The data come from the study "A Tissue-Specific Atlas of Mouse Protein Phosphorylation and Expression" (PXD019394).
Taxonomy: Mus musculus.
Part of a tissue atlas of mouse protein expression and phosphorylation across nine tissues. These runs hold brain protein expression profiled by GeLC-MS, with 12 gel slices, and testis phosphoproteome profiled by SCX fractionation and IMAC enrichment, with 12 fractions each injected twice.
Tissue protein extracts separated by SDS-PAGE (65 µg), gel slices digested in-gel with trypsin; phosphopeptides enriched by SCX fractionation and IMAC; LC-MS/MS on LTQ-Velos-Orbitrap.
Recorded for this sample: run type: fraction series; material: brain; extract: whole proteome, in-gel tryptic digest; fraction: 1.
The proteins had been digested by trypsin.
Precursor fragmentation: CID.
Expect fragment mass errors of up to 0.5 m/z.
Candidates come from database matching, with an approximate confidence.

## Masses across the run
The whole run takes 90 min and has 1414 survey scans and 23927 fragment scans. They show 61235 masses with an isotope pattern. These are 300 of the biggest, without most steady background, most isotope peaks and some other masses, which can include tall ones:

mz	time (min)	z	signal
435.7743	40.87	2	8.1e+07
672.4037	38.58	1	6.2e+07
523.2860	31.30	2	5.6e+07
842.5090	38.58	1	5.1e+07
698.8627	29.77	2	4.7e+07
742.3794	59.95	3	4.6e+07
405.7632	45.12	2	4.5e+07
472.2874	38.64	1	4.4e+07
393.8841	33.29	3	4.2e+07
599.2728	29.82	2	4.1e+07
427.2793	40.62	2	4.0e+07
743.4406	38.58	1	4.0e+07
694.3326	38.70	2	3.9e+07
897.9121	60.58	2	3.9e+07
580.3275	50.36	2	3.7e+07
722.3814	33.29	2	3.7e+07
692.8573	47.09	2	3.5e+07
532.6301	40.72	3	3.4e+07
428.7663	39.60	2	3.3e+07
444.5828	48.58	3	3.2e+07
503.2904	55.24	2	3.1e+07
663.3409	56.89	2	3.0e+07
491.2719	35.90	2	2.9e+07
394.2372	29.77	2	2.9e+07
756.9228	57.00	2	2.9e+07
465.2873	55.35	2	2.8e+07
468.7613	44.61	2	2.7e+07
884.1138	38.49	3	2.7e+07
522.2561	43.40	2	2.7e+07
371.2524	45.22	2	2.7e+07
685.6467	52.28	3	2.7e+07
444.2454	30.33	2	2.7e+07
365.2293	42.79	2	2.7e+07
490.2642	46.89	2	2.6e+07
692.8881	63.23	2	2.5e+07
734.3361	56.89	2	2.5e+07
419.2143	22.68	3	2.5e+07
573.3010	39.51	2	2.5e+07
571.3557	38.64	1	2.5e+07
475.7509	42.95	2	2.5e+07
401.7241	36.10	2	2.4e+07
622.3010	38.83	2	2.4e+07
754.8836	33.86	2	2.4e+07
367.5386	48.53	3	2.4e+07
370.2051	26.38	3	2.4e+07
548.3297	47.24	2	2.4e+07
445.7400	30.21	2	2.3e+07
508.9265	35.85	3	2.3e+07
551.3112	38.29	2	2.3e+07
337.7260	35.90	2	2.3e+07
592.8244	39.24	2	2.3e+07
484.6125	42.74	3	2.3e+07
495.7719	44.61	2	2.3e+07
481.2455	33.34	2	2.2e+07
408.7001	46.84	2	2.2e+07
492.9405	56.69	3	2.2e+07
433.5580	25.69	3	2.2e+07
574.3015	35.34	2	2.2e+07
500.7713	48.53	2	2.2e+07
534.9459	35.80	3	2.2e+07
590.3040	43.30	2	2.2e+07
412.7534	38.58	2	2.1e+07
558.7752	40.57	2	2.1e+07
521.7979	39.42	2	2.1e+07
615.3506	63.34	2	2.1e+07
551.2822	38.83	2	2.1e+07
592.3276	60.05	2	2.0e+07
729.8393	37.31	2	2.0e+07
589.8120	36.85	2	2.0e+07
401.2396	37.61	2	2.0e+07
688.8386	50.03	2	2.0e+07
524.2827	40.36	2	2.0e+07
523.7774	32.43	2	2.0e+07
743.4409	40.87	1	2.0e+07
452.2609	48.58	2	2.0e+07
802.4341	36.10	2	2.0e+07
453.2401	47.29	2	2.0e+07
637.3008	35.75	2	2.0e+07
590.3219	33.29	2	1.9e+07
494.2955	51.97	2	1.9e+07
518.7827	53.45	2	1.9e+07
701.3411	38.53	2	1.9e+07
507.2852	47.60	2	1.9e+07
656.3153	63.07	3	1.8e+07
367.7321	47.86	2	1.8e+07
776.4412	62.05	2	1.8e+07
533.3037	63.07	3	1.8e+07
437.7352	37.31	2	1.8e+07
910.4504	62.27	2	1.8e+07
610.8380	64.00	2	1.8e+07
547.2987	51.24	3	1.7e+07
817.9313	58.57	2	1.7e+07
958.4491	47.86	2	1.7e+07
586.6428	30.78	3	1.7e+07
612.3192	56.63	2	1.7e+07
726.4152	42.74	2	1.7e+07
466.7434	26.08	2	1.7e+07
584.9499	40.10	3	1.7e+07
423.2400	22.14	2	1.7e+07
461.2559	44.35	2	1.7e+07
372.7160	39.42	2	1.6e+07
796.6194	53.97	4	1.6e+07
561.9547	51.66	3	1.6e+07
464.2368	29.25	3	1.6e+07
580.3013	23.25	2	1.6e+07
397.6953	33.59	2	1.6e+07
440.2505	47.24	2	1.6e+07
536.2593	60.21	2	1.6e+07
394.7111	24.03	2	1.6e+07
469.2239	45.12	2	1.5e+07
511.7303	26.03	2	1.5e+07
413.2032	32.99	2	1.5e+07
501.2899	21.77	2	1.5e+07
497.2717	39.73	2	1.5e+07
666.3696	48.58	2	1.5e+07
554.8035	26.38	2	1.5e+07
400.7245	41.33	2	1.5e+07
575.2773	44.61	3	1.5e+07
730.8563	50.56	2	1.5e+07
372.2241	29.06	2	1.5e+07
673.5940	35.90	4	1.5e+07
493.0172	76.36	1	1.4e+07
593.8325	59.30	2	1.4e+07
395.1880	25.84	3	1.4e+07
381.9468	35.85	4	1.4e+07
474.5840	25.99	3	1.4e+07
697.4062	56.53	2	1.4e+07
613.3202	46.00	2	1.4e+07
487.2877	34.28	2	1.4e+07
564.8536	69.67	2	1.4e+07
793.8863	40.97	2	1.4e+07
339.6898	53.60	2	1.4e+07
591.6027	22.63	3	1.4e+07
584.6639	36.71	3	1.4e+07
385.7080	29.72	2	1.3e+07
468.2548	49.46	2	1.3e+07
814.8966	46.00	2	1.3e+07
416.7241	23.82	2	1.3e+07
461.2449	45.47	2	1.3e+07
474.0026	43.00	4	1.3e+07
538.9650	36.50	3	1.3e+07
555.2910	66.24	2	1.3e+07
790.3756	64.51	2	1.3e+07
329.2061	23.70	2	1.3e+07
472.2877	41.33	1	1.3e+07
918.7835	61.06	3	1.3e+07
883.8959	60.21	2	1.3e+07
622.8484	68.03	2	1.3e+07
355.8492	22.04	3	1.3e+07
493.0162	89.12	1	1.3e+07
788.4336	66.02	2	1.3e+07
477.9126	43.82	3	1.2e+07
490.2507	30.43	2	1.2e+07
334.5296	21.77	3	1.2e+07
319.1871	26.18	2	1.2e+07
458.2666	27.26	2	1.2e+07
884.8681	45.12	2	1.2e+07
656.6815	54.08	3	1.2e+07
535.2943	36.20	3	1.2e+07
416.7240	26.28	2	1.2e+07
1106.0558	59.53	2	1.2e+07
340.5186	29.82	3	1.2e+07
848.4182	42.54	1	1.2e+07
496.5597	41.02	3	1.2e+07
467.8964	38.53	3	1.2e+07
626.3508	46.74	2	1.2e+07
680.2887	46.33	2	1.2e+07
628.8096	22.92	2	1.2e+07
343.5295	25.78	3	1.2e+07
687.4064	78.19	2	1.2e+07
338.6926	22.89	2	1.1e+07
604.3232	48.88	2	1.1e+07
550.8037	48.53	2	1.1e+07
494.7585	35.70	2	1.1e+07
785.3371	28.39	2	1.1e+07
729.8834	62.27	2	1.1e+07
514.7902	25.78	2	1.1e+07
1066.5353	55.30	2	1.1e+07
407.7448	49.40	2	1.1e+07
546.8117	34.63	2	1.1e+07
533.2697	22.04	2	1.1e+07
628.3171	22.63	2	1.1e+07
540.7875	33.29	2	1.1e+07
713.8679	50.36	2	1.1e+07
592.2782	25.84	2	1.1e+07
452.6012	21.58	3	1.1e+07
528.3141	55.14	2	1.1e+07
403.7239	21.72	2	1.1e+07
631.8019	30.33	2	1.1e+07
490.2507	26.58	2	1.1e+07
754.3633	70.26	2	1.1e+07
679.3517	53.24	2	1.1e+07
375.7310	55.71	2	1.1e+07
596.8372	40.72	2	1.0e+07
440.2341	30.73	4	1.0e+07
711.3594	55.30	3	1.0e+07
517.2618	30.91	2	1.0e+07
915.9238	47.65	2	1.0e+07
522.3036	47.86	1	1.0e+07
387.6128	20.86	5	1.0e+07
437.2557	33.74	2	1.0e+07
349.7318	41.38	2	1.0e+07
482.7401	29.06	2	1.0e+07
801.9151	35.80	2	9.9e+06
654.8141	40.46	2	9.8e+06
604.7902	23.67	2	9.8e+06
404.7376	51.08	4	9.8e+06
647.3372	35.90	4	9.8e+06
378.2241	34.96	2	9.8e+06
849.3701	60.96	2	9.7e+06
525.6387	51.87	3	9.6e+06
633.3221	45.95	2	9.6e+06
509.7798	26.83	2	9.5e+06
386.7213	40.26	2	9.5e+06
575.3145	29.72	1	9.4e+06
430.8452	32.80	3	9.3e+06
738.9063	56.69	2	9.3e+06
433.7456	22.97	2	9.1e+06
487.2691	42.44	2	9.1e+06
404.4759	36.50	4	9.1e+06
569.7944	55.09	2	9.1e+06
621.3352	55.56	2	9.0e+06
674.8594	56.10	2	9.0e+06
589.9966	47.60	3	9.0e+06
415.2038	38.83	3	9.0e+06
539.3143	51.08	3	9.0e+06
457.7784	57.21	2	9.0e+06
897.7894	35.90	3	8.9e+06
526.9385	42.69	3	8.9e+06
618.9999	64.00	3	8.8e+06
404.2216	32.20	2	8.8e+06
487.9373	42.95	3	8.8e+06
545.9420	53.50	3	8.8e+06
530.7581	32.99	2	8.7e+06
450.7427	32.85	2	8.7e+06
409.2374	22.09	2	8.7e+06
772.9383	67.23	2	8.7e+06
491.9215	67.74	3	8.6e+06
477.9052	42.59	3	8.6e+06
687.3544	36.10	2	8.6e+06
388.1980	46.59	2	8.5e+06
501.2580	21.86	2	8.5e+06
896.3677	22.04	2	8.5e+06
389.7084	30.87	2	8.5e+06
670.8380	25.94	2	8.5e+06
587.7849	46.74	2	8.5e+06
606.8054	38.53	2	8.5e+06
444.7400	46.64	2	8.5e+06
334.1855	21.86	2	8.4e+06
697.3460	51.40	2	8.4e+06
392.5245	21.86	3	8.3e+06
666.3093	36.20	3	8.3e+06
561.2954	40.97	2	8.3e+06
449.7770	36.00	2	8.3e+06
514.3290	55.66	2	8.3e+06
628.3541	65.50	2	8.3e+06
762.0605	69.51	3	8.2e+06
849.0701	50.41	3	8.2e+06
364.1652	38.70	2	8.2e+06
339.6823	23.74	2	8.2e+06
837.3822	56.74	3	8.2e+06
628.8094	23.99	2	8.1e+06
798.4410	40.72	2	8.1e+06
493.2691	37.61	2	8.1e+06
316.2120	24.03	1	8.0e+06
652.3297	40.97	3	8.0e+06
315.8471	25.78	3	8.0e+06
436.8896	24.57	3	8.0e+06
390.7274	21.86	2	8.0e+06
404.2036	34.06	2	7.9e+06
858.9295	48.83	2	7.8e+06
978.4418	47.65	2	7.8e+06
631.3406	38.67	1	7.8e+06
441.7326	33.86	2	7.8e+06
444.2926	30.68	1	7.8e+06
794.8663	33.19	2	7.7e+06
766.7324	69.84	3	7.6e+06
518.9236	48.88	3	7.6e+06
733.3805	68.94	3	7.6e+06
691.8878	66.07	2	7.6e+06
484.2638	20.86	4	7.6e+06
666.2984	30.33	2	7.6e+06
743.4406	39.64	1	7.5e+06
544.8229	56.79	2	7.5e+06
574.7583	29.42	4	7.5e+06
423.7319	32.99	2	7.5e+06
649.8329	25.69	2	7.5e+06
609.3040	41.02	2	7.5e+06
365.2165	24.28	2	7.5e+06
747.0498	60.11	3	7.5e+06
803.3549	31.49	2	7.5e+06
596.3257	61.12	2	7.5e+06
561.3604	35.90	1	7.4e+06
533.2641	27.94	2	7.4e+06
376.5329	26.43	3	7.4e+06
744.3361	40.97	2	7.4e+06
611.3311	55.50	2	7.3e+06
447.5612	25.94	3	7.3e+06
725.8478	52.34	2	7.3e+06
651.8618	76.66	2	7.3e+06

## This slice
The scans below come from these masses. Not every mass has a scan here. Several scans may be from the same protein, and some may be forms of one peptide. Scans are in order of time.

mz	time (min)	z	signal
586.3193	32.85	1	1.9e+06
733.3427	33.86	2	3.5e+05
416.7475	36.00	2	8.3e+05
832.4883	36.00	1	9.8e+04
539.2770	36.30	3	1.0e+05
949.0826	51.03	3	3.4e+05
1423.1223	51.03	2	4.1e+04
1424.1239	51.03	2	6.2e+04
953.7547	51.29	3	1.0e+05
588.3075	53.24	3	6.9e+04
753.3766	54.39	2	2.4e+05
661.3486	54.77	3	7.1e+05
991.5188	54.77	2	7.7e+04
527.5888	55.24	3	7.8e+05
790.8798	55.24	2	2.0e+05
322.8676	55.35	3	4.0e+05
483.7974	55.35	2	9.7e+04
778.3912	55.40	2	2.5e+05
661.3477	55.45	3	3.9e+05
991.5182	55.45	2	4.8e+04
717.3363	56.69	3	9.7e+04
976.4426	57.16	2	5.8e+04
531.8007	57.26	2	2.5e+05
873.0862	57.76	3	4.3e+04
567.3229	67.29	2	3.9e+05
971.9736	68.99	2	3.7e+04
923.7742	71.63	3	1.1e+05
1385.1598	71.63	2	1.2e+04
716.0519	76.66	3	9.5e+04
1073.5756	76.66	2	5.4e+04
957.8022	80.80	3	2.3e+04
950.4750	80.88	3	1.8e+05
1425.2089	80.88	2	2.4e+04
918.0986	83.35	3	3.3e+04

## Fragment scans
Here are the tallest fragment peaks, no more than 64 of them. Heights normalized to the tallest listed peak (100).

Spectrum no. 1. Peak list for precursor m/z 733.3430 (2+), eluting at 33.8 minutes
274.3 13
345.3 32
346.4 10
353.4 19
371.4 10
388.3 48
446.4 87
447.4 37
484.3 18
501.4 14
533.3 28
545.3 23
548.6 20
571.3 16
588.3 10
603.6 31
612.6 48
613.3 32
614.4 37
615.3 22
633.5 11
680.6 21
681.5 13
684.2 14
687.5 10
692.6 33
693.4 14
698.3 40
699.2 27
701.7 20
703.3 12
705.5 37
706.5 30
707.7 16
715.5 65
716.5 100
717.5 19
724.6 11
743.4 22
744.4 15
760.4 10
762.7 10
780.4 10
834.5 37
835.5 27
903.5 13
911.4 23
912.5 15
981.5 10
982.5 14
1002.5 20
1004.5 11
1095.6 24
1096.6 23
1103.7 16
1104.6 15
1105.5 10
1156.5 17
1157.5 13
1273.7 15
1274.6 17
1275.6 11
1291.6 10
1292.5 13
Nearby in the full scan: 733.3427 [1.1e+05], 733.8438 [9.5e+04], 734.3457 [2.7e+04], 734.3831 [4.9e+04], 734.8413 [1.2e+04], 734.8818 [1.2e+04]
Top hit: ELQNM[Oxidation]EC[Carbamidomethyl]VTAVR
Confidence in the match: 0.99
Other contenders: -
Identified fragments: 274.3 y2; 345.3 y3; 446.4 y4; 545.3 y5; 705.5 y6; 834.5 y7; 981.5 y8; 1095.6 y9; 548.6 y9^2+; 612.6 y10^2+; 1291.6 b11; 687.5 y6-18; 614.4 b5-18; 743.4 b6-18; 903.5 b7-18; 1002.5 b8-18; 1273.7 b11-18; 1274.6 b11-17; 353.4 b3-18 or y6^2+; 724.6 precursor-18^2+; 1275.6 b11-17 isotope

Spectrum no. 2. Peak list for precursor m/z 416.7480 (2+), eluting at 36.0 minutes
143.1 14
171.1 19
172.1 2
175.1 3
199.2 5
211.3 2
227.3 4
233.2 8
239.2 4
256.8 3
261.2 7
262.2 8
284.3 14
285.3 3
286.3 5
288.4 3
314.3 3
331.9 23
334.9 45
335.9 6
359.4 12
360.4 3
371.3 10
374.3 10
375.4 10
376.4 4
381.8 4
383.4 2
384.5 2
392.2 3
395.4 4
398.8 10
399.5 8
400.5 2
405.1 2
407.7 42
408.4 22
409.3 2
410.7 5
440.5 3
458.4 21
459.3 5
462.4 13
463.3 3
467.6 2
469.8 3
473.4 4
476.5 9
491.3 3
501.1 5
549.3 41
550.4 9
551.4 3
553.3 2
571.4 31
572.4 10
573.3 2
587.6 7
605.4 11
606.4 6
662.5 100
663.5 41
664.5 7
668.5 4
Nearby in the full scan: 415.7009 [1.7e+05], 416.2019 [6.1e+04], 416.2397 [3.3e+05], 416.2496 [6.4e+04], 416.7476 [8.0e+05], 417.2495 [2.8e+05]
Top hit: AVLSSLSR
Confidence in the match: 0.99
Other contenders: -
Identified fragments: 175.1 y1; 262.2 y2; 375.4 y3; 462.4 y4; 549.3 y5; 662.5 y6; 331.9 y6^2+; 171.1 b2; 284.3 b3; 371.3 b4; 458.4 b5; 571.4 b6; 143.1 a2; 407.7 precursor-18^2+; 376.4 y3 isotope; 459.3 b5 isotope; 463.3 y4 isotope; 550.4 y5 isotope; 572.4 b6 isotope; 663.5 y6 isotope

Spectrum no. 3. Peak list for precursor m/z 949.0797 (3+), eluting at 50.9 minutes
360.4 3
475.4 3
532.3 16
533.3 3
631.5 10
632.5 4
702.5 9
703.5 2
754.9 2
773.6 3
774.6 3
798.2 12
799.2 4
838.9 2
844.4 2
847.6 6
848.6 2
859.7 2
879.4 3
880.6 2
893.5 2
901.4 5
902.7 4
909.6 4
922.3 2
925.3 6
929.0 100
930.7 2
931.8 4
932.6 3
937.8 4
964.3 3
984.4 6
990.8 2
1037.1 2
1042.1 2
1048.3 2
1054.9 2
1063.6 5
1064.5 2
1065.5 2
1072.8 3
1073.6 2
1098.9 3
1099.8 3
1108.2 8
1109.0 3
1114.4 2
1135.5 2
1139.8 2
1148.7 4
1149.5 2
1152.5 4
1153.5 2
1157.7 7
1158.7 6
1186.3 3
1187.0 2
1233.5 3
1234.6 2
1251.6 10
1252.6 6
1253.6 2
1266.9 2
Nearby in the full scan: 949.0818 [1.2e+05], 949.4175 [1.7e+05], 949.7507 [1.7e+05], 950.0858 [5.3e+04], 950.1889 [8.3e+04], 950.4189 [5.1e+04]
Top hit: LYDEETQSWVSSSAC[Carbamidomethyl]GGSGAAAVGDQGR
Confidence in the match: 0.90
Other contenders: -
Identified fragments: 360.4 y3; 475.4 y4; 532.3 y5; 631.5 y6; 702.5 y7; 844.4 y9; 798.2 y18^2+; 847.6 y19^2+; 879.4 b7; 1152.5 b9; 1251.6 b10; 929.0 b17^2+; 1037.1 b20^2+; 1108.2 b22^2+; 1157.7 b23^2+; 1135.5 b9-17; 533.3 y5 isotope; 632.5 y6 isotope; 703.5 y7 isotope; 880.6 b7 isotope; 1153.5 b9 isotope; 1252.6 b10 isotope

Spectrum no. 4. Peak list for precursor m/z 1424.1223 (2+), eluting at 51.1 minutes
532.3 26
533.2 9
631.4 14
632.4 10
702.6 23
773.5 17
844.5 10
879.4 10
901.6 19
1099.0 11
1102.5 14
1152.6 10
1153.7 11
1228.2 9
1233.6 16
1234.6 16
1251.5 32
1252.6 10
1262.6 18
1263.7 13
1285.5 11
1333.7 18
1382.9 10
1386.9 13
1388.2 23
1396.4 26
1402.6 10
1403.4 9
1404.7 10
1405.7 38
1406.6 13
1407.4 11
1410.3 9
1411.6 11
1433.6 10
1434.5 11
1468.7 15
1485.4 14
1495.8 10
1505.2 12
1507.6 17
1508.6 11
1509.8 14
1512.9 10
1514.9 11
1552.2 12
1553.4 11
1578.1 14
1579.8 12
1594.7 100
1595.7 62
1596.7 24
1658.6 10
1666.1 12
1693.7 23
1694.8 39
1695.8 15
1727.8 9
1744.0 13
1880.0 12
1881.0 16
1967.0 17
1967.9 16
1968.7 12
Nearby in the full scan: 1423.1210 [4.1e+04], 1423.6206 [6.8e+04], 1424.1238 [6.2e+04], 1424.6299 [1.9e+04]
Top hit: LYDEETQSWVSSSAC[Carbamidomethyl]GGSGAAAVGDQGR isolated at M+2
Confidence in the match: 0.99
Other contenders: -
Identified fragments: 532.3 y5; 631.4 y6; 702.6 y7; 773.5 y8; 844.5 y9; 901.6 y10; 1102.5 y13; 1262.6 y14; 1333.7 y15; 1507.6 y17; 1594.7 y18; 1693.7 y19; 1880.0 y20; 1967.0 y21; 879.4 b7; 1152.6 b9; 1251.5 b10; 1512.9 b13; 1744.0 b15; 1233.6 b10-18; 1234.6 b10-17; 1495.8 b13-17; 533.2 y5 isotope; 1252.6 b10 isotope; 1263.7 y14 isotope; 1508.6 y17 isotope; 1595.7 y18 isotope; 1881.0 y20 isotope; 1967.9 y21 isotope

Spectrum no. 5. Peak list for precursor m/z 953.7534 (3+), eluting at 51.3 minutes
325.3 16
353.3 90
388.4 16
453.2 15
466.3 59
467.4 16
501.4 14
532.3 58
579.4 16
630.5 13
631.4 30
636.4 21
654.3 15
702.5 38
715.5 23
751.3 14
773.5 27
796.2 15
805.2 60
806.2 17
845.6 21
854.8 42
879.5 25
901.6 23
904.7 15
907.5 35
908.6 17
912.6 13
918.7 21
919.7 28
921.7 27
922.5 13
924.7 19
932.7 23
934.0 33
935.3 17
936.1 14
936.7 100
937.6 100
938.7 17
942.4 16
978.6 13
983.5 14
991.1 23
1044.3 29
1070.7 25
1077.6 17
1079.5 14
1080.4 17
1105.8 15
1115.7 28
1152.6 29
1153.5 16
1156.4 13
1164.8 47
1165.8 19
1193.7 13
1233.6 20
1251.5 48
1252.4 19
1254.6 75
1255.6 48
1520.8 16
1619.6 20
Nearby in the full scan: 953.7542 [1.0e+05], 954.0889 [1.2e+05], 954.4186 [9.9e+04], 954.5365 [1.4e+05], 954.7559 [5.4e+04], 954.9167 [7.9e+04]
Top hit: LYDEETQSWVSSSAC[Propionamide]GGSGAAAVGDQGR
Confidence in the match: 0.35
Other contenders: -
Identified fragments: 532.3 y5; 631.4 y6; 702.5 y7; 773.5 y8; 901.6 y10; 805.2 y18^2+; 854.8 y19^2+; 991.1 y21^2+; 1105.8 y23^2+; 751.3 b6; 879.5 b7; 1152.6 b9; 1251.5 b10; 936.7 b17^2+; 1044.3 b20^2+; 1079.5 b21^2+; 1164.8 b23^2+; 845.6 y19-18^2+; 1233.6 b10-18; 1070.7 b21-18^2+; 1153.5 b9 isotope; 1252.4 b10 isotope

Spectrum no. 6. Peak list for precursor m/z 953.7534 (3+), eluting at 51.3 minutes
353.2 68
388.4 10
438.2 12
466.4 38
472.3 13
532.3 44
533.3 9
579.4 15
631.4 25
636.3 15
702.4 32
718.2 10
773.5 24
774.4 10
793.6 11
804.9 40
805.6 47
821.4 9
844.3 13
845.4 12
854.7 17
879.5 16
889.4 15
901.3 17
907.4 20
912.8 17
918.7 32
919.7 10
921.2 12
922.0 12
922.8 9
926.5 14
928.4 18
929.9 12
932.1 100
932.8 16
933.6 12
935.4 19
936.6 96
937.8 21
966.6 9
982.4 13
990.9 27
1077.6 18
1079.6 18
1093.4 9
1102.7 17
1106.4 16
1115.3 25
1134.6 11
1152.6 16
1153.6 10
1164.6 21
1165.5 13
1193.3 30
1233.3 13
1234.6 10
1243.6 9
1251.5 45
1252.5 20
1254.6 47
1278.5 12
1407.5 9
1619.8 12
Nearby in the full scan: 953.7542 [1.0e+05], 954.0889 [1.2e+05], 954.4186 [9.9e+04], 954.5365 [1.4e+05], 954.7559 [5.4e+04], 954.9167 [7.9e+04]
Top hit: LYDEETQSWVSSSAC[Propionamide]GGSGAAAVGDQGR
Confidence in the match: 0.35
Other contenders: -
Identified fragments: 532.3 y5; 631.4 y6; 702.4 y7; 773.5 y8; 844.3 y9; 901.3 y10; 1102.7 y13; 718.2 y16^2+; 804.9 y18^2+; 854.7 y19^2+; 990.9 y21^2+; 966.6 b8; 1152.6 b9; 1251.5 b10; 936.6 b17^2+; 1079.6 b21^2+; 1115.3 b22^2+; 1164.6 b23^2+; 1193.3 b24^2+; 1134.6 b9-18; 879.5 b15^2+ or b7; 1234.6 y25^2+ or b10-17; 533.3 y5 isotope; 774.4 y8 isotope; 1153.6 b9 isotope; 1252.5 b10 isotope

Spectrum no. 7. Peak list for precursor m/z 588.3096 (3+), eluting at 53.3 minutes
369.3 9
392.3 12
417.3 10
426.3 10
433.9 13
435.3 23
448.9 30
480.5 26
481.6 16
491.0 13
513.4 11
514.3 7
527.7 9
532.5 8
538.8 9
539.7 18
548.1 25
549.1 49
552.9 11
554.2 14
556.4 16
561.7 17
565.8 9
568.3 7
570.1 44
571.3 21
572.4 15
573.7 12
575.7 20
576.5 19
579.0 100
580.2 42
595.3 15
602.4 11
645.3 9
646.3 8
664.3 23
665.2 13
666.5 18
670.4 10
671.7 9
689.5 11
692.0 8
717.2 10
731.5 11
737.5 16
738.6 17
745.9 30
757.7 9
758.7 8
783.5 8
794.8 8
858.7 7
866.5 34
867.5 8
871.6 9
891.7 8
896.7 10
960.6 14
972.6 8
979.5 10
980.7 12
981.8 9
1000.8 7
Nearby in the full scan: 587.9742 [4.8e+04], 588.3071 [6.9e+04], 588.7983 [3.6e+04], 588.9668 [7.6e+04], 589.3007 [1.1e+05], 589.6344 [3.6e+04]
Top hit: RTGQLNLIEAAC[Carbamidomethyl]YPR isolated at M+1
Confidence in the match: 0.99
Other contenders: -
Identified fragments: 435.3 y3; 595.3 y4; 666.5 y5; 866.5 y7; 433.9 y7^2+; 979.5 y8; 556.4 b5; 670.4 b6; 783.5 b7; 392.3 b7^2+; 448.9 b8^2+; 513.4 b9^2+; 549.1 b10^2+; 664.3 b12^2+; 745.9 b13^2+; 417.3 y3-18; 426.3 b4-17; 794.8 b14^2+ or y14-18^2+; 867.5 y7 isotope

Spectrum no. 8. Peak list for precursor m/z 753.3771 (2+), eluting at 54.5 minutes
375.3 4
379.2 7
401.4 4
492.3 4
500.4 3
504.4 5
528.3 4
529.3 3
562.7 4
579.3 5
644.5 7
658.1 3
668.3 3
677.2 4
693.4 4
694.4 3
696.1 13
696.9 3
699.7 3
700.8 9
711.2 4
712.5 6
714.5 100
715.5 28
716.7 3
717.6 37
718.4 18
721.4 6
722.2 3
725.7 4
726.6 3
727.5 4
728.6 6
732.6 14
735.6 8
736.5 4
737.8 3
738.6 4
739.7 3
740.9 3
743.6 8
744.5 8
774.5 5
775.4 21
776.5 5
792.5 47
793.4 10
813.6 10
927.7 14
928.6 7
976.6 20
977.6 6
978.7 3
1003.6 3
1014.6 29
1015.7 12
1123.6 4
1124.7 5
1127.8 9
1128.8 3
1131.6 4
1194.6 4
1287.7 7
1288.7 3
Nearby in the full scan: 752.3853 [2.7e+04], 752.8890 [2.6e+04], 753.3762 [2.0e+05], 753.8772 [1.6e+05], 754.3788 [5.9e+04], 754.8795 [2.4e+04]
Top hit: M[Oxidation]AC[Carbamidomethyl]LSNVPIESLR
Confidence in the match: 0.99
Other contenders: -
Identified fragments: 375.3 y3; 504.4 y4; 714.5 y6; 813.6 y7; 927.7 y8; 1014.6 y9; 1127.8 y10; 1287.7 y11; 644.5 y11^2+; 379.2 b3; 492.3 b4; 579.3 b5; 693.4 b6; 792.5 b7; 1131.6 b10; 774.5 b7-18; 775.4 b7-17; 715.5 y6 isotope; 776.5 b7-17 isotope; 793.4 b7 isotope; 928.6 y8 isotope; 1015.7 y9 isotope; 1128.8 y10 isotope; 1288.7 y11 isotope

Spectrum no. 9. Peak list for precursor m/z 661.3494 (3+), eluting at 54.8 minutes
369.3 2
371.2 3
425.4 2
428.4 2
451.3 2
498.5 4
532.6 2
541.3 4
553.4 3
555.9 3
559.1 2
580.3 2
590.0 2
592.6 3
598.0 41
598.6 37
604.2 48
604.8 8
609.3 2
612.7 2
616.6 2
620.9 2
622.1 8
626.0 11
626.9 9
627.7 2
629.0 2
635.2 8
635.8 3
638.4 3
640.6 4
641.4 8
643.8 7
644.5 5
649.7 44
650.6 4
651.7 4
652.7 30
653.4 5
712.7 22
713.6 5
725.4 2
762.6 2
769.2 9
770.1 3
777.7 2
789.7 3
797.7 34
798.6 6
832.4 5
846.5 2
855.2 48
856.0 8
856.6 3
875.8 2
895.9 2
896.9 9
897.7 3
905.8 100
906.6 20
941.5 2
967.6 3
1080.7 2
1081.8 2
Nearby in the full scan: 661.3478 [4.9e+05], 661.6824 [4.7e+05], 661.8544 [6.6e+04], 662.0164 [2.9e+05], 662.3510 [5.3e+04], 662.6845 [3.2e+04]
Top hit: TATN[Deamidated]GLVTLDNTNLQIHR
Confidence in the match: 0.90
Other contenders: -
Identified fragments: 553.4 y4; 555.9 y9^2+; 712.7 y12^2+; 769.2 y13^2+; 797.7 y14^2+; 855.2 y15^2+; 905.8 y16^2+; 604.2 y16^3+; 541.3 b6-18; 641.4 b7-17; 649.7 b13-18^2+; 896.9 y16-18^2+ or y16-17^2+

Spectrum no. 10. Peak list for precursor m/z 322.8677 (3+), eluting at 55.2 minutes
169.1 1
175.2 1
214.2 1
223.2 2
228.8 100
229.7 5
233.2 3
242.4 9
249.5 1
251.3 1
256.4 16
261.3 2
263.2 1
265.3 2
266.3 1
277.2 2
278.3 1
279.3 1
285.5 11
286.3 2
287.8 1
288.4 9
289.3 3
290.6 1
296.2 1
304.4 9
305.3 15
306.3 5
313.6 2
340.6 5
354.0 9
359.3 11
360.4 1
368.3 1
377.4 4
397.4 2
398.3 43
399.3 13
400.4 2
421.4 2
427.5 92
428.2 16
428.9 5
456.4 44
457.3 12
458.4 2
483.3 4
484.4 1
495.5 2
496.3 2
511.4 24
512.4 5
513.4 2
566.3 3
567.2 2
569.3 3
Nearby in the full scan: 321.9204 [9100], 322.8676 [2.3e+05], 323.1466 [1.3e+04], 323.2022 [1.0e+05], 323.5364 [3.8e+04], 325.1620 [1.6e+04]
Top hit: LFHIPAIR
Confidence in the match: 0.99
Other contenders: -
Identified fragments: 288.4 y2; 359.3 y3; 456.4 y4; 228.8 y4^2+; 569.3 y5; 354.0 y6^2+; 427.5 y7^2+; 398.3 b3; 511.4 b4; 256.4 b4^2+; 233.2 a2; 285.5 y5^2+ or y7^3+; 360.4 y3 isotope; 399.3 b3 isotope; 457.3 y4 isotope; 512.4 b4 isotope

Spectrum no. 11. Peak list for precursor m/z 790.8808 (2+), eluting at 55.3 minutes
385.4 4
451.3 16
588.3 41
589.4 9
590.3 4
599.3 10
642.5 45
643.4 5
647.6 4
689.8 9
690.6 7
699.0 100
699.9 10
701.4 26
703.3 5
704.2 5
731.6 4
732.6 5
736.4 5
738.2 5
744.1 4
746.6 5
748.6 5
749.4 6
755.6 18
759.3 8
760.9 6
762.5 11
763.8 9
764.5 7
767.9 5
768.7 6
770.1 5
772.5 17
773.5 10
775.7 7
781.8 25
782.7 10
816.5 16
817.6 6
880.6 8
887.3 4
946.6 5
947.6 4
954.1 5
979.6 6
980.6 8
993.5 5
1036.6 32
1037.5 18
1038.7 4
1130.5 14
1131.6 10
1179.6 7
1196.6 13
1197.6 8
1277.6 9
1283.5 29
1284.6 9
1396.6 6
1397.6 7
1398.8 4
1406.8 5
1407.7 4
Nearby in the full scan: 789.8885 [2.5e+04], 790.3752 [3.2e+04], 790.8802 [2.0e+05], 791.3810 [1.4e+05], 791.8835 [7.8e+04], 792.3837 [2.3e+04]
Top hit: AILSC[Carbamidomethyl]GYDLHFER
Confidence in the match: 0.99
Other contenders: -
Identified fragments: 451.3 y3; 588.3 y4; 701.4 y5; 816.5 y6; 979.6 y7; 1036.6 y8; 1196.6 y9; 1283.5 y10; 642.5 y10^2+; 1396.6 y11; 699.0 y11^2+; 755.6 y12^2+; 385.4 b4; 880.6 b8; 993.5 b9; 1130.5 b10; 1277.6 b11; 1406.8 b12; 1179.6 y9-17; 689.8 y11-18^2+; 781.8 precursor-18^2+; 589.4 y4 isotope; 817.6 y6 isotope; 1037.5 y8 isotope; 1131.6 b10 isotope; 1197.6 y9 isotope; 1284.6 y10 isotope; 1407.7 b12 isotope

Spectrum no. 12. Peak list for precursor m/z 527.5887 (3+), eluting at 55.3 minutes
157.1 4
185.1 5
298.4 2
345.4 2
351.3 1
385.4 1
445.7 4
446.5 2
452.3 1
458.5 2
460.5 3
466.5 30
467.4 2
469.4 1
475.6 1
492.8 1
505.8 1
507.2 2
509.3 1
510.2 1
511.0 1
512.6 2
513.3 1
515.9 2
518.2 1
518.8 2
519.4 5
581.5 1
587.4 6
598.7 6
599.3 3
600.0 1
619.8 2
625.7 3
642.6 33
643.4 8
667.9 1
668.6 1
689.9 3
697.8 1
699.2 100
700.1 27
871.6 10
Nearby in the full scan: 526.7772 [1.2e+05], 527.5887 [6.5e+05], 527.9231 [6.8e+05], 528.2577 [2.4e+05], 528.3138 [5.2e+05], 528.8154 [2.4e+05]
Top hit: AILSC[Carbamidomethyl]GYDLHFER
Confidence in the match: 0.90
Other contenders: -
Identified fragments: 518.8 y8^2+; 598.7 y9^2+; 642.6 y10^2+; 699.2 y11^2+; 466.5 y11^3+; 185.1 b2; 689.9 y11-18^2+

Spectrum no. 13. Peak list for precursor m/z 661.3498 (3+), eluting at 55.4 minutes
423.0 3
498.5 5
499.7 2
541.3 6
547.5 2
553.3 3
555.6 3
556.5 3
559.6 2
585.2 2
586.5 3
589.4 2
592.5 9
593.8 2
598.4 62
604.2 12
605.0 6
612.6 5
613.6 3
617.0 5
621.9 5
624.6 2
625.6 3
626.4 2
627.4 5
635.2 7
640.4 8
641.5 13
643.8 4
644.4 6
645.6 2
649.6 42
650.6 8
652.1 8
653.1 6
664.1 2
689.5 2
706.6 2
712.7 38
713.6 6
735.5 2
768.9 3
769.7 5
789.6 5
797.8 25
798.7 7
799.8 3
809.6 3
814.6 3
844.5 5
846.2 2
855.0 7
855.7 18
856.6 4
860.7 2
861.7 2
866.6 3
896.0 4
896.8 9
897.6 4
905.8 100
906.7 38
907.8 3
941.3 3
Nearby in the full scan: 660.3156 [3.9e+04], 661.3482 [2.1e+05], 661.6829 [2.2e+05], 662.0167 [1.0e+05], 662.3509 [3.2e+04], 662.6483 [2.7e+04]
The same precursor as scan 9. Recurring here: scan 9's y4, y12^2+, y14^2+, y16^2+ and y16^3+.
Top hit: TATN[Deamidated]GLVTLDNTNLQIHR
Confidence in the match: 0.90
Other contenders: -
Identified fragments: 553.3 y4; 712.7 y12^2+; 797.8 y14^2+; 905.8 y16^2+; 604.2 y16^3+; 640.4 b7-18; 896.8 y16-18^2+ or y16-17^2+

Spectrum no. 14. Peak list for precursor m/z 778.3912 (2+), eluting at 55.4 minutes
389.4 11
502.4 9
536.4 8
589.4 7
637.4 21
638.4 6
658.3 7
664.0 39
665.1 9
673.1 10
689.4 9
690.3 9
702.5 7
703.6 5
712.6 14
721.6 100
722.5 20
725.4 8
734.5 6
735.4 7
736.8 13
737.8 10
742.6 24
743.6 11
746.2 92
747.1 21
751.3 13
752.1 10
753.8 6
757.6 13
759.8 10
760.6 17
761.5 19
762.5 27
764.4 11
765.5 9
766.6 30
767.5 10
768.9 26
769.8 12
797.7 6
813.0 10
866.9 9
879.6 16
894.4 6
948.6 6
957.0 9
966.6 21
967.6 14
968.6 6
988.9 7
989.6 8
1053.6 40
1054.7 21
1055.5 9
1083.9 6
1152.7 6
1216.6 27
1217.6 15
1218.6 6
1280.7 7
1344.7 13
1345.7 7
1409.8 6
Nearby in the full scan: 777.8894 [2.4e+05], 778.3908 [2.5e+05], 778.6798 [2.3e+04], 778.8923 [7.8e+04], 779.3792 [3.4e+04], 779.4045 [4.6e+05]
Top hit: LPQYSSLETM[Oxidation]LEK isolated at M+1
Confidence in the match: 0.99
Other contenders: -
Identified fragments: 389.4 y3; 536.4 y4; 637.4 y5; 766.6 y6; 879.6 y7; 966.6 y8; 1053.6 y9; 1216.6 y10; 1344.7 y11; 673.1 y11^2+; 721.6 y12^2+; 502.4 b4; 589.4 b5; 948.6 y8-18; 664.0 y11-18^2+; 712.6 y12-18^2+; 761.5 a7; 768.9 precursor-18^2+; 638.4 y5 isotope; 767.5 y6 isotope; 967.6 y8 isotope; 1054.7 y9 isotope; 1217.6 y10 isotope; 1345.7 y11 isotope

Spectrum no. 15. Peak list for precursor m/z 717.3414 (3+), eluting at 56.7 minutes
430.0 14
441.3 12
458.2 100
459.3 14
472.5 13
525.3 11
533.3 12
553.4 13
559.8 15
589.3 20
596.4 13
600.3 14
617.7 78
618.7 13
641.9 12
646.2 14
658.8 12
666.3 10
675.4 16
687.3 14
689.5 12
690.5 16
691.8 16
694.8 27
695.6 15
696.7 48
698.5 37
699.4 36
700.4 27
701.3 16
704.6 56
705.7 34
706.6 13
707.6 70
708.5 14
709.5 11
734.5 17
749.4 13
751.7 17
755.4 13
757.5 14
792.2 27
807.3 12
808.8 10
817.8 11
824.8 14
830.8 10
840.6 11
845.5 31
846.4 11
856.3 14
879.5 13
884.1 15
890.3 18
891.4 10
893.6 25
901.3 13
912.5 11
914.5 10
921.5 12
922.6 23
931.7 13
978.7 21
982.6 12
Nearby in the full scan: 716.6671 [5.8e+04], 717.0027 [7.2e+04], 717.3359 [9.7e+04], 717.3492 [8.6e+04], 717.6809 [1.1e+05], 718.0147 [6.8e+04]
Top hit: FTYLTMTGEEVELC[Carbamidomethyl]SRGR isolated at M+1
Confidence in the match: 0.50
Other contenders: -
Identified fragments: 553.4 y9^2+; 617.7 y10^2+; 646.2 y11^2+; 696.7 y12^2+; 525.3 b4; 757.5 b6; 458.2 y4-17 or b8^2+

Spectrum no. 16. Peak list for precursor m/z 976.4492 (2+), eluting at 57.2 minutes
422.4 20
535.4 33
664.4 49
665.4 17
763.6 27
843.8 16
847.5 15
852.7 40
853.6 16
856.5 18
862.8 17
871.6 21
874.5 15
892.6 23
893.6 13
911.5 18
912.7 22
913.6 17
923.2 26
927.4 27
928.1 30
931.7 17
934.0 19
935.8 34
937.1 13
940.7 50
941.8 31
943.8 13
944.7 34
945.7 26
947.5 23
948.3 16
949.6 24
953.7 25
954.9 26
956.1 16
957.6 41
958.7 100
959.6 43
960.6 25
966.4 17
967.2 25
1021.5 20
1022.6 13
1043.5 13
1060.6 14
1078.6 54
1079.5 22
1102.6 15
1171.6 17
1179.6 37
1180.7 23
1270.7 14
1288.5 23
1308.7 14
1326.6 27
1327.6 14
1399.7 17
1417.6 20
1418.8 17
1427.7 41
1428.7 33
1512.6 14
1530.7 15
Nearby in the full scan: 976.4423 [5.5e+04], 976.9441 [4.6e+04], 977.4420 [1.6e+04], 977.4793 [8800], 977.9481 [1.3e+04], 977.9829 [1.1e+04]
Top hit: FTYLTM[Oxidation]TGEEVELC[Carbamidomethyl]SR
Confidence in the match: 0.90
Other contenders: -
Identified fragments: 422.4 y3; 535.4 y4; 664.4 y5; 892.6 y7; 1021.5 y8; 1078.6 y9; 1179.6 y10; 1326.6 y11; 1427.7 y12; 852.7 y14^2+; 1060.6 b9; 1288.5 b11; 1417.6 b12; 1530.7 b13; 856.5 b7-18; 1171.6 b10-18; 1270.7 b11-18; 1399.7 b12-18; 874.5 b7 or y7-18; 665.4 y5 isotope; 893.6 y7 isotope; 1022.6 y8 isotope; 1079.5 y9 isotope; 1180.7 y10 isotope; 1327.6 y11 isotope; 1428.7 y12 isotope

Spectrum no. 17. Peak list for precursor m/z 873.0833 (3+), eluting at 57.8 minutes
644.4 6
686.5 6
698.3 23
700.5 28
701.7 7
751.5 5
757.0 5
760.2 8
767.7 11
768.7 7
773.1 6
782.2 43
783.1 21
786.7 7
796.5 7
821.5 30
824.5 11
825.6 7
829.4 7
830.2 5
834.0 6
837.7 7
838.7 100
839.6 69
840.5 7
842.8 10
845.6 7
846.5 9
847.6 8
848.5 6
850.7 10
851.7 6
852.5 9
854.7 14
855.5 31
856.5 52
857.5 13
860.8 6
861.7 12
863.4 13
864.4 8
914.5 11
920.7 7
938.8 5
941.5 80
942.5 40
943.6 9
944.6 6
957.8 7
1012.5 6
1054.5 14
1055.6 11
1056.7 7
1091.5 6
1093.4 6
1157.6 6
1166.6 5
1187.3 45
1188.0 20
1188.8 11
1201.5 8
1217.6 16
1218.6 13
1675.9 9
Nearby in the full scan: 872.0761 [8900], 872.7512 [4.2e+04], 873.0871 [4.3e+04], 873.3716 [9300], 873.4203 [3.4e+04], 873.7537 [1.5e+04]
Top hit: AC[Carbamidomethyl]NAHGGVFKDEIYIPLQDEDPK isolated at M+1
Confidence in the match: 0.80
Other contenders: AC[Carbamidomethyl]NAHGGVFKDEIYIPLQ[Deamidated]DEDPK (prob. 0.05)
The 1 Da shift has two readings: isotope or deamidation.
Identified fragments under the best match: 941.5 y8; 1054.5 y9; 1217.6 y10; 914.5 b9; 1157.6 b11; 700.5 b13^2+; 782.2 b14^2+; 1675.9 b15; 838.7 b15^2+; 1187.3 b21^2+; 773.1 b14-18^2+; 829.4 b15-18^2+; 942.5 y8 isotope; 1055.6 y9 isotope; 1218.6 y10 isotope

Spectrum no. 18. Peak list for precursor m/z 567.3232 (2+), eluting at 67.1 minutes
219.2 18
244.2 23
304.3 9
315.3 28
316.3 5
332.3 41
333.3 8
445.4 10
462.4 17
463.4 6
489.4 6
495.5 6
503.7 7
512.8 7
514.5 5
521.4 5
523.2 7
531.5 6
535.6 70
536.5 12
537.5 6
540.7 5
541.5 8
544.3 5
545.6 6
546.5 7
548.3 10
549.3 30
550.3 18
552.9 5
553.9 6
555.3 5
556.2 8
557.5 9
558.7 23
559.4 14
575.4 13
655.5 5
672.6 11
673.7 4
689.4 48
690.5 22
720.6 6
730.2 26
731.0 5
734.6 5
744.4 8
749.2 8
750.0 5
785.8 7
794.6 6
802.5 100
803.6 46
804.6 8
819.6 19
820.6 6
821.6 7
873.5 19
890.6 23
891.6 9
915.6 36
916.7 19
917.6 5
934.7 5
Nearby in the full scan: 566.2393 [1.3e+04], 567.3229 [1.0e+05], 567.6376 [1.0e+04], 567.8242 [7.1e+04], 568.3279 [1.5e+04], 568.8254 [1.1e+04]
Top hit: M[Oxidation]ALLNIFAPK
Confidence in the match: 0.99
Other contenders: -
Identified fragments: 244.2 y2; 315.3 y3; 462.4 y4; 575.4 y5; 689.4 y6; 802.5 y7; 915.6 y8; 219.2 b2; 332.3 b3; 445.4 b4; 559.4 b5; 819.6 b7; 890.6 b8; 557.5 y5-18; 655.5 b6-17; 873.5 b8-17; 304.3 a3; 558.7 precursor-18^2+; 463.4 y4 isotope; 690.5 y6 isotope; 803.6 y7 isotope; 820.6 b7 isotope; 891.6 b8 isotope; 916.7 y8 isotope

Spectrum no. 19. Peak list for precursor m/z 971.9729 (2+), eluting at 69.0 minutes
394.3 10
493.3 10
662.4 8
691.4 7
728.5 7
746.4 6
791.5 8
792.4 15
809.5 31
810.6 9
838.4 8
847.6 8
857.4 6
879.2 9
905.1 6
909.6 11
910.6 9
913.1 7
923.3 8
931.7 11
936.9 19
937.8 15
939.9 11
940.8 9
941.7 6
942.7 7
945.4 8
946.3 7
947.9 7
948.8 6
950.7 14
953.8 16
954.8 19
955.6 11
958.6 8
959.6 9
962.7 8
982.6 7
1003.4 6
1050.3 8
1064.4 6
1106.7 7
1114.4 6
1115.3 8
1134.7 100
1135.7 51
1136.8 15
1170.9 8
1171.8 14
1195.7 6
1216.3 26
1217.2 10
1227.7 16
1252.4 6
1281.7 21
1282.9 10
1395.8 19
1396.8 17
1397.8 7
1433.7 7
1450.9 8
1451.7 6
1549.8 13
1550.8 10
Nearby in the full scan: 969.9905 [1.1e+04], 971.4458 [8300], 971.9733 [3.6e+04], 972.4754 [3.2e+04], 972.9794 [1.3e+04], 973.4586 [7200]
Top hit: VSM[Oxidation]DVNFPGAAFVVVSC[Carbamidomethyl]K
Confidence in the match: 0.99
Other contenders: -
Identified fragments: 394.3 y3; 493.3 y4; 691.4 y6; 838.4 y7; 909.6 y8; 1134.7 y11; 1281.7 y12; 1395.8 y13; 879.2 y16^2+; 662.4 b6; 809.5 b7; 1450.9 b14; 1549.8 b15; 791.5 b7-18; 792.4 b7-17; 945.4 b9-18; 1433.7 b14-17; 810.6 b7 isotope; 1135.7 y11 isotope; 1282.9 y12 isotope; 1396.8 y13 isotope; 1451.7 b14 isotope; 1550.8 b15 isotope

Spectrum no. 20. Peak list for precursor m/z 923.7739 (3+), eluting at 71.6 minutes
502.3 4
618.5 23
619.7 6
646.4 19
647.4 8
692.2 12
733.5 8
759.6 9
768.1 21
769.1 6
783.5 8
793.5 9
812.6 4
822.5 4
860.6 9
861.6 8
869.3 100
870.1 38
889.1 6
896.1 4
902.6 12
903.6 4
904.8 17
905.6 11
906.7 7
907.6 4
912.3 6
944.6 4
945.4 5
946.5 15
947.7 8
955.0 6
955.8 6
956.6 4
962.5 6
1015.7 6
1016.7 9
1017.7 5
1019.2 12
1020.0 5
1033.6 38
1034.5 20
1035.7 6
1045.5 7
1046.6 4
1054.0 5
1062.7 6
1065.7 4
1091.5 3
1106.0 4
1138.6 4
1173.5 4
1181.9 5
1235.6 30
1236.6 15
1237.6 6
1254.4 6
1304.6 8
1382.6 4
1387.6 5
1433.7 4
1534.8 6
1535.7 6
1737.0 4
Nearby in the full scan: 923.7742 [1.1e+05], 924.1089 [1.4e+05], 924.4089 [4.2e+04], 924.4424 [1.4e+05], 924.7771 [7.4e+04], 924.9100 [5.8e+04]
Top hit: QIC[Carbamidomethyl]AFLQTAPEQFPSEEFPVSESK
Confidence in the match: 0.90
Other contenders: -
Identified fragments: 646.4 y6; 793.5 y7; 1138.6 y10; 1235.6 y11; 618.5 y11^2+; 1382.6 y12; 692.2 y12^2+; 1737.0 y15; 869.3 y15^2+; 904.8 y16^2+; 955.0 y17^2+; 1019.2 y18^2+; 733.5 b6; 962.5 b8; 1033.6 b9; 1387.6 b12; 1534.8 b13; 768.1 b13^2+; 1062.7 b18^2+; 944.6 b8-18; 1016.7 b9-17; 647.4 y6 isotope; 1017.7 b9-17 isotope; 1236.6 y11 isotope; 1535.7 b13 isotope

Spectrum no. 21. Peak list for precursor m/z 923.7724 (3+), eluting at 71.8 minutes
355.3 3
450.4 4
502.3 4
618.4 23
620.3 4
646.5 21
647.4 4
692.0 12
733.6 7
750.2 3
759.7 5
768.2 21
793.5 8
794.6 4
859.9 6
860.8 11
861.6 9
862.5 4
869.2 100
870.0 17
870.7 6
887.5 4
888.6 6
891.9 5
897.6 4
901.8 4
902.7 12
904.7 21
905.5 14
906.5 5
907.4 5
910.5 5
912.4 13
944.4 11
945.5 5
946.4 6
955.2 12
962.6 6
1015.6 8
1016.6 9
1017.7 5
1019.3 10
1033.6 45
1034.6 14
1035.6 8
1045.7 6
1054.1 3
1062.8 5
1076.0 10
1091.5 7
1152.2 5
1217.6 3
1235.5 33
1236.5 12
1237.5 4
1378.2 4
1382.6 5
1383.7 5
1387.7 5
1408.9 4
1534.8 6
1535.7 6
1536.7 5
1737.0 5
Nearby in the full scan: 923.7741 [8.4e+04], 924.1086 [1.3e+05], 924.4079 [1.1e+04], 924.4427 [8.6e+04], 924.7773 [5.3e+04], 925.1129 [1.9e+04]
Same precursor as scan 20 and at about the same time. Shared peaks include that scan's y11^2+, y12, y12^2+, y15, y15^2+, y16^2+, y17^2+ and y18^2+.
Top hit: QIC[Carbamidomethyl]AFLQTAPEQFPSEEFPVSESK
Confidence in the match: 0.90
Other contenders: -
Identified fragments: 450.4 y4; 646.5 y6; 793.5 y7; 1235.5 y11; 618.4 y11^2+; 1382.6 y12; 692.0 y12^2+; 1737.0 y15; 869.2 y15^2+; 904.7 y16^2+; 955.2 y17^2+; 1019.3 y18^2+; 1076.0 y19^2+; 620.3 b5; 733.6 b6; 962.6 b8; 1033.6 b9; 1387.7 b12; 1534.8 b13; 768.2 b13^2+; 1062.8 b18^2+; 1217.6 y11-18; 944.4 b8-18; 1015.6 b9-18; 1016.6 b9-17; 647.4 y6 isotope; 794.6 y7 isotope; 1017.7 b9-17 isotope; 1034.6 b9 isotope; 1236.5 y11 isotope; 1383.7 y12 isotope; 1535.7 b13 isotope

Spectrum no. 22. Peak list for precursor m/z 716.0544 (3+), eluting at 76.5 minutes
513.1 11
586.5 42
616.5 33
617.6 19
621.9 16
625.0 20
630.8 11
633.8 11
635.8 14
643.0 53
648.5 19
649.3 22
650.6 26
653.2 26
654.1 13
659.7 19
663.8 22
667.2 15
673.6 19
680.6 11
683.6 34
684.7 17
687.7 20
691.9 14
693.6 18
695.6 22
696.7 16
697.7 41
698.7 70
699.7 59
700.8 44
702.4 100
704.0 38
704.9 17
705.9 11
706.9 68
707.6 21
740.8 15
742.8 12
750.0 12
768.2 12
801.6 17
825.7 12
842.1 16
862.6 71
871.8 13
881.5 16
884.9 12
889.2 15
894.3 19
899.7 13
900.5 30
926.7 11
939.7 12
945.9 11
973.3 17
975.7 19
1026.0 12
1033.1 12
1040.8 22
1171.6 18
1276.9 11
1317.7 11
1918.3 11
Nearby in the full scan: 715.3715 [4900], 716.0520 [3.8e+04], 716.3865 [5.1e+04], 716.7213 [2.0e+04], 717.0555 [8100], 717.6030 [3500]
Top hit: ELQSSSLSLLLLC[Carbamidomethyl]PSSAVNK
Confidence in the match: 0.90
Other contenders: -
Identified fragments: 702.4 y7; 862.6 y8; 975.7 y9; 801.6 y15^2+; 1171.6 b11; 586.5 b11^2+; 643.0 b12^2+; 894.3 b17^2+; 884.9 b17-18^2+

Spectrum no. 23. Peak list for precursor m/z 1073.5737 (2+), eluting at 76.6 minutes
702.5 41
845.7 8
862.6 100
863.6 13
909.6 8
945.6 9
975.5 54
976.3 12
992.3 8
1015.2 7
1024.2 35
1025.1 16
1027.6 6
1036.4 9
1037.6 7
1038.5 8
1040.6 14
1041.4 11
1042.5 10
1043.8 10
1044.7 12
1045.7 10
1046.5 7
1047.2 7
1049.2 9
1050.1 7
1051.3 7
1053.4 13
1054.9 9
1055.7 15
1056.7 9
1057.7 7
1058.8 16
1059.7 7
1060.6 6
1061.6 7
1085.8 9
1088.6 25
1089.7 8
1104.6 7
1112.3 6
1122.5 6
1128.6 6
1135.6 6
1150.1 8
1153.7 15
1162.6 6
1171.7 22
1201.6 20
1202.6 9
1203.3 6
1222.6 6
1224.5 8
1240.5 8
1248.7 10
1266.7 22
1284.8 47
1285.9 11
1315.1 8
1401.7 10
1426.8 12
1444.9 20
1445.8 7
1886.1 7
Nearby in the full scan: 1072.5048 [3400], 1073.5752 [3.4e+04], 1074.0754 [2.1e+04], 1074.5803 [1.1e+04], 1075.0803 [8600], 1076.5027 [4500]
Same neutral mass as scan 22, at another charge and at about the same time. Recurring here: that scan's b11, y7, y8 and y9.
Top hit: ELQSSSLSLLLLC[Carbamidomethyl]PSSAVNK
Confidence in the match: 0.90
Other contenders: -
Identified fragments: 702.5 y7; 862.6 y8; 975.5 y9; 1088.6 y10; 1201.6 y11; 1401.7 y13; 945.6 b9; 1058.8 b10; 1171.7 b11; 1284.8 b12; 1444.9 b13; 1040.6 b10-18; 1153.7 b11-18; 1266.7 b12-18; 1426.8 b13-18; 863.6 y8 isotope; 1041.4 b10-18 isotope; 1059.7 b10 isotope; 1089.7 y10 isotope; 1202.6 y11 isotope; 1285.9 b12 isotope; 1445.8 b13 isotope

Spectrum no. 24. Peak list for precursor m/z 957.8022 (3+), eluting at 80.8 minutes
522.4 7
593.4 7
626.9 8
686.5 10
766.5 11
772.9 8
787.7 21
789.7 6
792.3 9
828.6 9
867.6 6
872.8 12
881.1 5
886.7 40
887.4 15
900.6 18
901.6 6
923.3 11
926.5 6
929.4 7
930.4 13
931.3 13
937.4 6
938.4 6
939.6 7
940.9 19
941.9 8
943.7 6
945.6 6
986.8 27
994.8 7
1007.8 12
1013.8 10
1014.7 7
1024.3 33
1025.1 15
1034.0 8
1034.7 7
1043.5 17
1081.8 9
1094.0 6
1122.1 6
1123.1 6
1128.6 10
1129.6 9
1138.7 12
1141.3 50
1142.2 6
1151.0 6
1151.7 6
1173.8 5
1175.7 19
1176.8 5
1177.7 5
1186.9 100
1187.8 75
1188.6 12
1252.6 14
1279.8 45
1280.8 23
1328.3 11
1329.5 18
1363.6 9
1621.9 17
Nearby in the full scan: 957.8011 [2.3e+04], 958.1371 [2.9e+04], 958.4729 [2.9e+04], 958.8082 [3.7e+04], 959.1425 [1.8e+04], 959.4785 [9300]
Top hit: TLVGEPLDPDQDLQEADILTYNYVK + a sodium ion in place of a proton (+21.982 Da) (site open)
Confidence in the match: 0.90
Other contenders: -
Identified fragments: 686.5 y5; 787.7 y6; 900.6 y7; 1013.8 y8; 1128.6 y9; 1024.3 y17^2+; 1081.8 y18^2+; 1186.9 y20^2+; 1279.8 y22^2+; 1329.5 y23^2+; 872.8 b16^2+; 986.8 b18^2+; 1043.5 b19^2+; 1094.0 b20^2+; 1363.6 b24^2+; 1177.7 y20-18^2+; 901.6 y7 isotope; 1014.7 y8 isotope

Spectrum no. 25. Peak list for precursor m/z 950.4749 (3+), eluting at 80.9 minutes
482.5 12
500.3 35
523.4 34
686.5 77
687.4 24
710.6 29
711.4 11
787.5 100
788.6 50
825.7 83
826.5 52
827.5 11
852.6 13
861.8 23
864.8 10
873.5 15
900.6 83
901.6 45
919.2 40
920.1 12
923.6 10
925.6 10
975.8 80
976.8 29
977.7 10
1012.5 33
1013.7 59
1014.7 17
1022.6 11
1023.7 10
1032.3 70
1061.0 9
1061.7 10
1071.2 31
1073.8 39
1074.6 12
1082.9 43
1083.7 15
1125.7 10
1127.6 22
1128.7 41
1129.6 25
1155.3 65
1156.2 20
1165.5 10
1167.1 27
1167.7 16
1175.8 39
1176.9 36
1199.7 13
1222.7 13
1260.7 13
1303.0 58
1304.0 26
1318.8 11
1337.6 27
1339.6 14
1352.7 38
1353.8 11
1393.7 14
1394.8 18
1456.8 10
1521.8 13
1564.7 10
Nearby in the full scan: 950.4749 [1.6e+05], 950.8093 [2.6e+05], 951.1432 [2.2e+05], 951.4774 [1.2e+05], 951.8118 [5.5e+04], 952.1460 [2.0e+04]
Relative to scan 24, the neutral mass is about 21.98 Da lighter. The peaks in common include scan 24's y5, y6, y7, y8 and y9. Moved by the same mass, divided by the ion's charge: that scan's b16^2+ to 861.8, b18^2+ to 975.8, b19^2+ to 1032.3, b20^2+ to 1082.9, y20^2+ to 1175.8.
Top hit: TLVGEPLDPDQDLQEADILTYNYVK
Confidence in the match: 0.99
Other contenders: -
Identified fragments: 523.4 y4; 686.5 y5; 787.5 y6; 900.6 y7; 1013.7 y8; 1128.7 y9; 1199.7 y10; 1456.8 y12; 1175.8 y20^2+; 500.3 b5; 710.6 b7; 1393.7 b13; 1521.8 b14; 861.8 b16^2+; 919.2 b17^2+; 975.8 b18^2+; 1032.3 b19^2+; 1082.9 b20^2+; 1303.0 b23^2+; 1061.7 y18-18^2+; 852.6 b16-18^2+; 1073.8 b20-18^2+; 1155.3 b21-18^2+; 825.7 b8 or b15^2+; 687.4 y5 isotope; 711.4 b7 isotope; 788.6 y6 isotope; 901.6 y7 isotope; 1014.7 y8 isotope; 1129.6 y9 isotope

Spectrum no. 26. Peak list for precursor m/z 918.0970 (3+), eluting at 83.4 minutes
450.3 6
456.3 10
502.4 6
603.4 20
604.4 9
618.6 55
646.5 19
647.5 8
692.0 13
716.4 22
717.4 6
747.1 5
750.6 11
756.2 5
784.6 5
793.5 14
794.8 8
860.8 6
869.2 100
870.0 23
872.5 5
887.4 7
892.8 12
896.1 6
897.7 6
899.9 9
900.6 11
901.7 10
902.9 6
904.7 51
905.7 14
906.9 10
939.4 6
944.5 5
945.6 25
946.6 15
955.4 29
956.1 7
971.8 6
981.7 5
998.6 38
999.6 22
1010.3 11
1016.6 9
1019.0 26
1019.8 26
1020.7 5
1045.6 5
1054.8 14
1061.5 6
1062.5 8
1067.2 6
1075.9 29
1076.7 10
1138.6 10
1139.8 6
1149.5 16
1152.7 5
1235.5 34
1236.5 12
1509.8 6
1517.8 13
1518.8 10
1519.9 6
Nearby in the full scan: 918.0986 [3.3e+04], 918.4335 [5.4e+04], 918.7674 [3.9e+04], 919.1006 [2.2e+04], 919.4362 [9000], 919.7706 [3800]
Relative to scan 21, this peptide measures about 17.03 Da lighter. Shared peaks include scan 21's y11, y11^2+, y12^2+, y15^2+, y16^2+, y17^2+, y18^2+ and y19^2+. Shifted by that mass: that scan's b5 to 603.4, b6 to 716.4, b8 to 945.6, b9 to 1016.6, b13 to 1517.8.
Top hit: [Gln->pyro-Glu]-QIC[Carbamidomethyl]AFLQTAPEQFPSEEFPVSESK
Confidence in the match: 0.99
Other contenders: -
Identified fragments: 450.3 y4; 646.5 y6; 793.5 y7; 1138.6 y10; 1235.5 y11; 618.6 y11^2+; 692.0 y12^2+; 756.2 y13^2+; 869.2 y15^2+; 904.7 y16^2+; 955.4 y17^2+; 1019.0 y18^2+; 1075.9 y19^2+; 1149.5 y20^2+; 456.3 b4; 603.4 b5; 716.4 b6; 945.6 b8; 1016.6 b9; 1517.8 b13; 747.1 y13-18^2+; 1010.3 y18-18^2+; 998.6 b9-18; 750.6 b13-18^2+; 971.8 b17-18^2+; 604.4 b5 isotope; 647.5 y6 isotope; 717.4 b6 isotope; 946.6 b8 isotope; 1139.8 y10 isotope; 1236.5 y11 isotope; 1518.8 b13 isotope

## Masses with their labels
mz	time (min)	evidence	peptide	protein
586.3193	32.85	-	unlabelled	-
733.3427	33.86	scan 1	ELQNM[Oxidation]EC[Carbamidomethyl]VTAVR	Hectd4
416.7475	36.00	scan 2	AVLSSLSR	Hectd4
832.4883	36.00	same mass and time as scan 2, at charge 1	AVLSSLSR	Hectd4
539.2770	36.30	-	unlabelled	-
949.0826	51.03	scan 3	LYDEETQSWVSSSAC[Carbamidomethyl]GGSGAAAVGDQGR	Hectd4
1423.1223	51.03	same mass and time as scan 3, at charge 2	LYDEETQSWVSSSAC[Carbamidomethyl]GGSGAAAVGDQGR	Hectd4
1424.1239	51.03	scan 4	LYDEETQSWVSSSAC[Carbamidomethyl]GGSGAAAVGDQGR isolated at M+2	Hectd4
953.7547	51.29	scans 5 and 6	LYDEETQSWVSSSAC[Propionamide]GGSGAAAVGDQGR (only a guess)	Hectd4, if the peptide is right
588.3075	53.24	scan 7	RTGQLNLIEAAC[Carbamidomethyl]YPR isolated at M+1	Hectd4
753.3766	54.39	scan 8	M[Oxidation]AC[Carbamidomethyl]LSNVPIESLR	Hectd4
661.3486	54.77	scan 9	TATN[Deamidated]GLVTLDNTNLQIHR	Hectd4
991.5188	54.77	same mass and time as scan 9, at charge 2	TATN[Deamidated]GLVTLDNTNLQIHR	Hectd4
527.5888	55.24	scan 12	AILSC[Carbamidomethyl]GYDLHFER	Hectd4
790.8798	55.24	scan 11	AILSC[Carbamidomethyl]GYDLHFER	Hectd4
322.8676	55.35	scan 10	LFHIPAIR	Hectd4
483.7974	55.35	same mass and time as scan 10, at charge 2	LFHIPAIR	Hectd4
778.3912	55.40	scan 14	LPQYSSLETM[Oxidation]LEK isolated at M+1	Hectd4
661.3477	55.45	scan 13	TATN[Deamidated]GLVTLDNTNLQIHR	Hectd4
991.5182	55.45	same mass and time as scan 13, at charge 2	TATN[Deamidated]GLVTLDNTNLQIHR	Hectd4
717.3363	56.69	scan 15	FTYLTMTGEEVELC[Carbamidomethyl]SRGR isolated at M+1 (uncertain)	Hectd4, if the peptide is right
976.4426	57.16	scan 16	FTYLTM[Oxidation]TGEEVELC[Carbamidomethyl]SR	Hectd4
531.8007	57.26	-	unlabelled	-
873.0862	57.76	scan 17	AC[Carbamidomethyl]NAHGGVFKDEIYIPLQDEDPK isolated at M+1 (uncertain)	Hectd4
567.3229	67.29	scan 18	M[Oxidation]ALLNIFAPK	Hectd4
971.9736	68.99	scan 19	VSM[Oxidation]DVNFPGAAFVVVSC[Carbamidomethyl]K	Hectd4
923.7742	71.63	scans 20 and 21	QIC[Carbamidomethyl]AFLQTAPEQFPSEEFPVSESK	Hectd4
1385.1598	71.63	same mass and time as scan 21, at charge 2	QIC[Carbamidomethyl]AFLQTAPEQFPSEEFPVSESK	Hectd4
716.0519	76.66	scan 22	ELQSSSLSLLLLC[Carbamidomethyl]PSSAVNK	Hectd4
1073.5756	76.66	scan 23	ELQSSSLSLLLLC[Carbamidomethyl]PSSAVNK	Hectd4
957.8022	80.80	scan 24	TLVGEPLDPDQDLQEADILTYNYVK with a sodium ion in place of a proton (+21.982 Da) (unlocalised)	Hectd4
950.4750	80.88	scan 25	TLVGEPLDPDQDLQEADILTYNYVK	Hectd4
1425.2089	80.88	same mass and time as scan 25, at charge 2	TLVGEPLDPDQDLQEADILTYNYVK	Hectd4
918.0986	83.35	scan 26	[Gln->pyro-Glu]-QIC[Carbamidomethyl]AFLQTAPEQFPSEEFPVSESK	Hectd4

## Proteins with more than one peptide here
- Scans 1, 2, 3, 4, 7, 8, 9, 10, 11, 12, 13, 14, 16, 17, 18, 19, 20, 21, 22, 23, 24, 25 and 26: 16 peptides of HECT domain E3 ubiquitin protein ligase 4 (Hectd4, E9Q2E4). These scans cover residues 2840-2857, 2873-2882, 2890-2897, 2980-3021, 3052-3066, 3223-3250, 3421-3443, 3783-3790, 3854-3866, 3925-3937, 4084-4103, 4151-4175, 4212-4227, 4252-4263 and 4392-4404 of its 4418 residues. Scans 5, 6 and 15 may belong here too.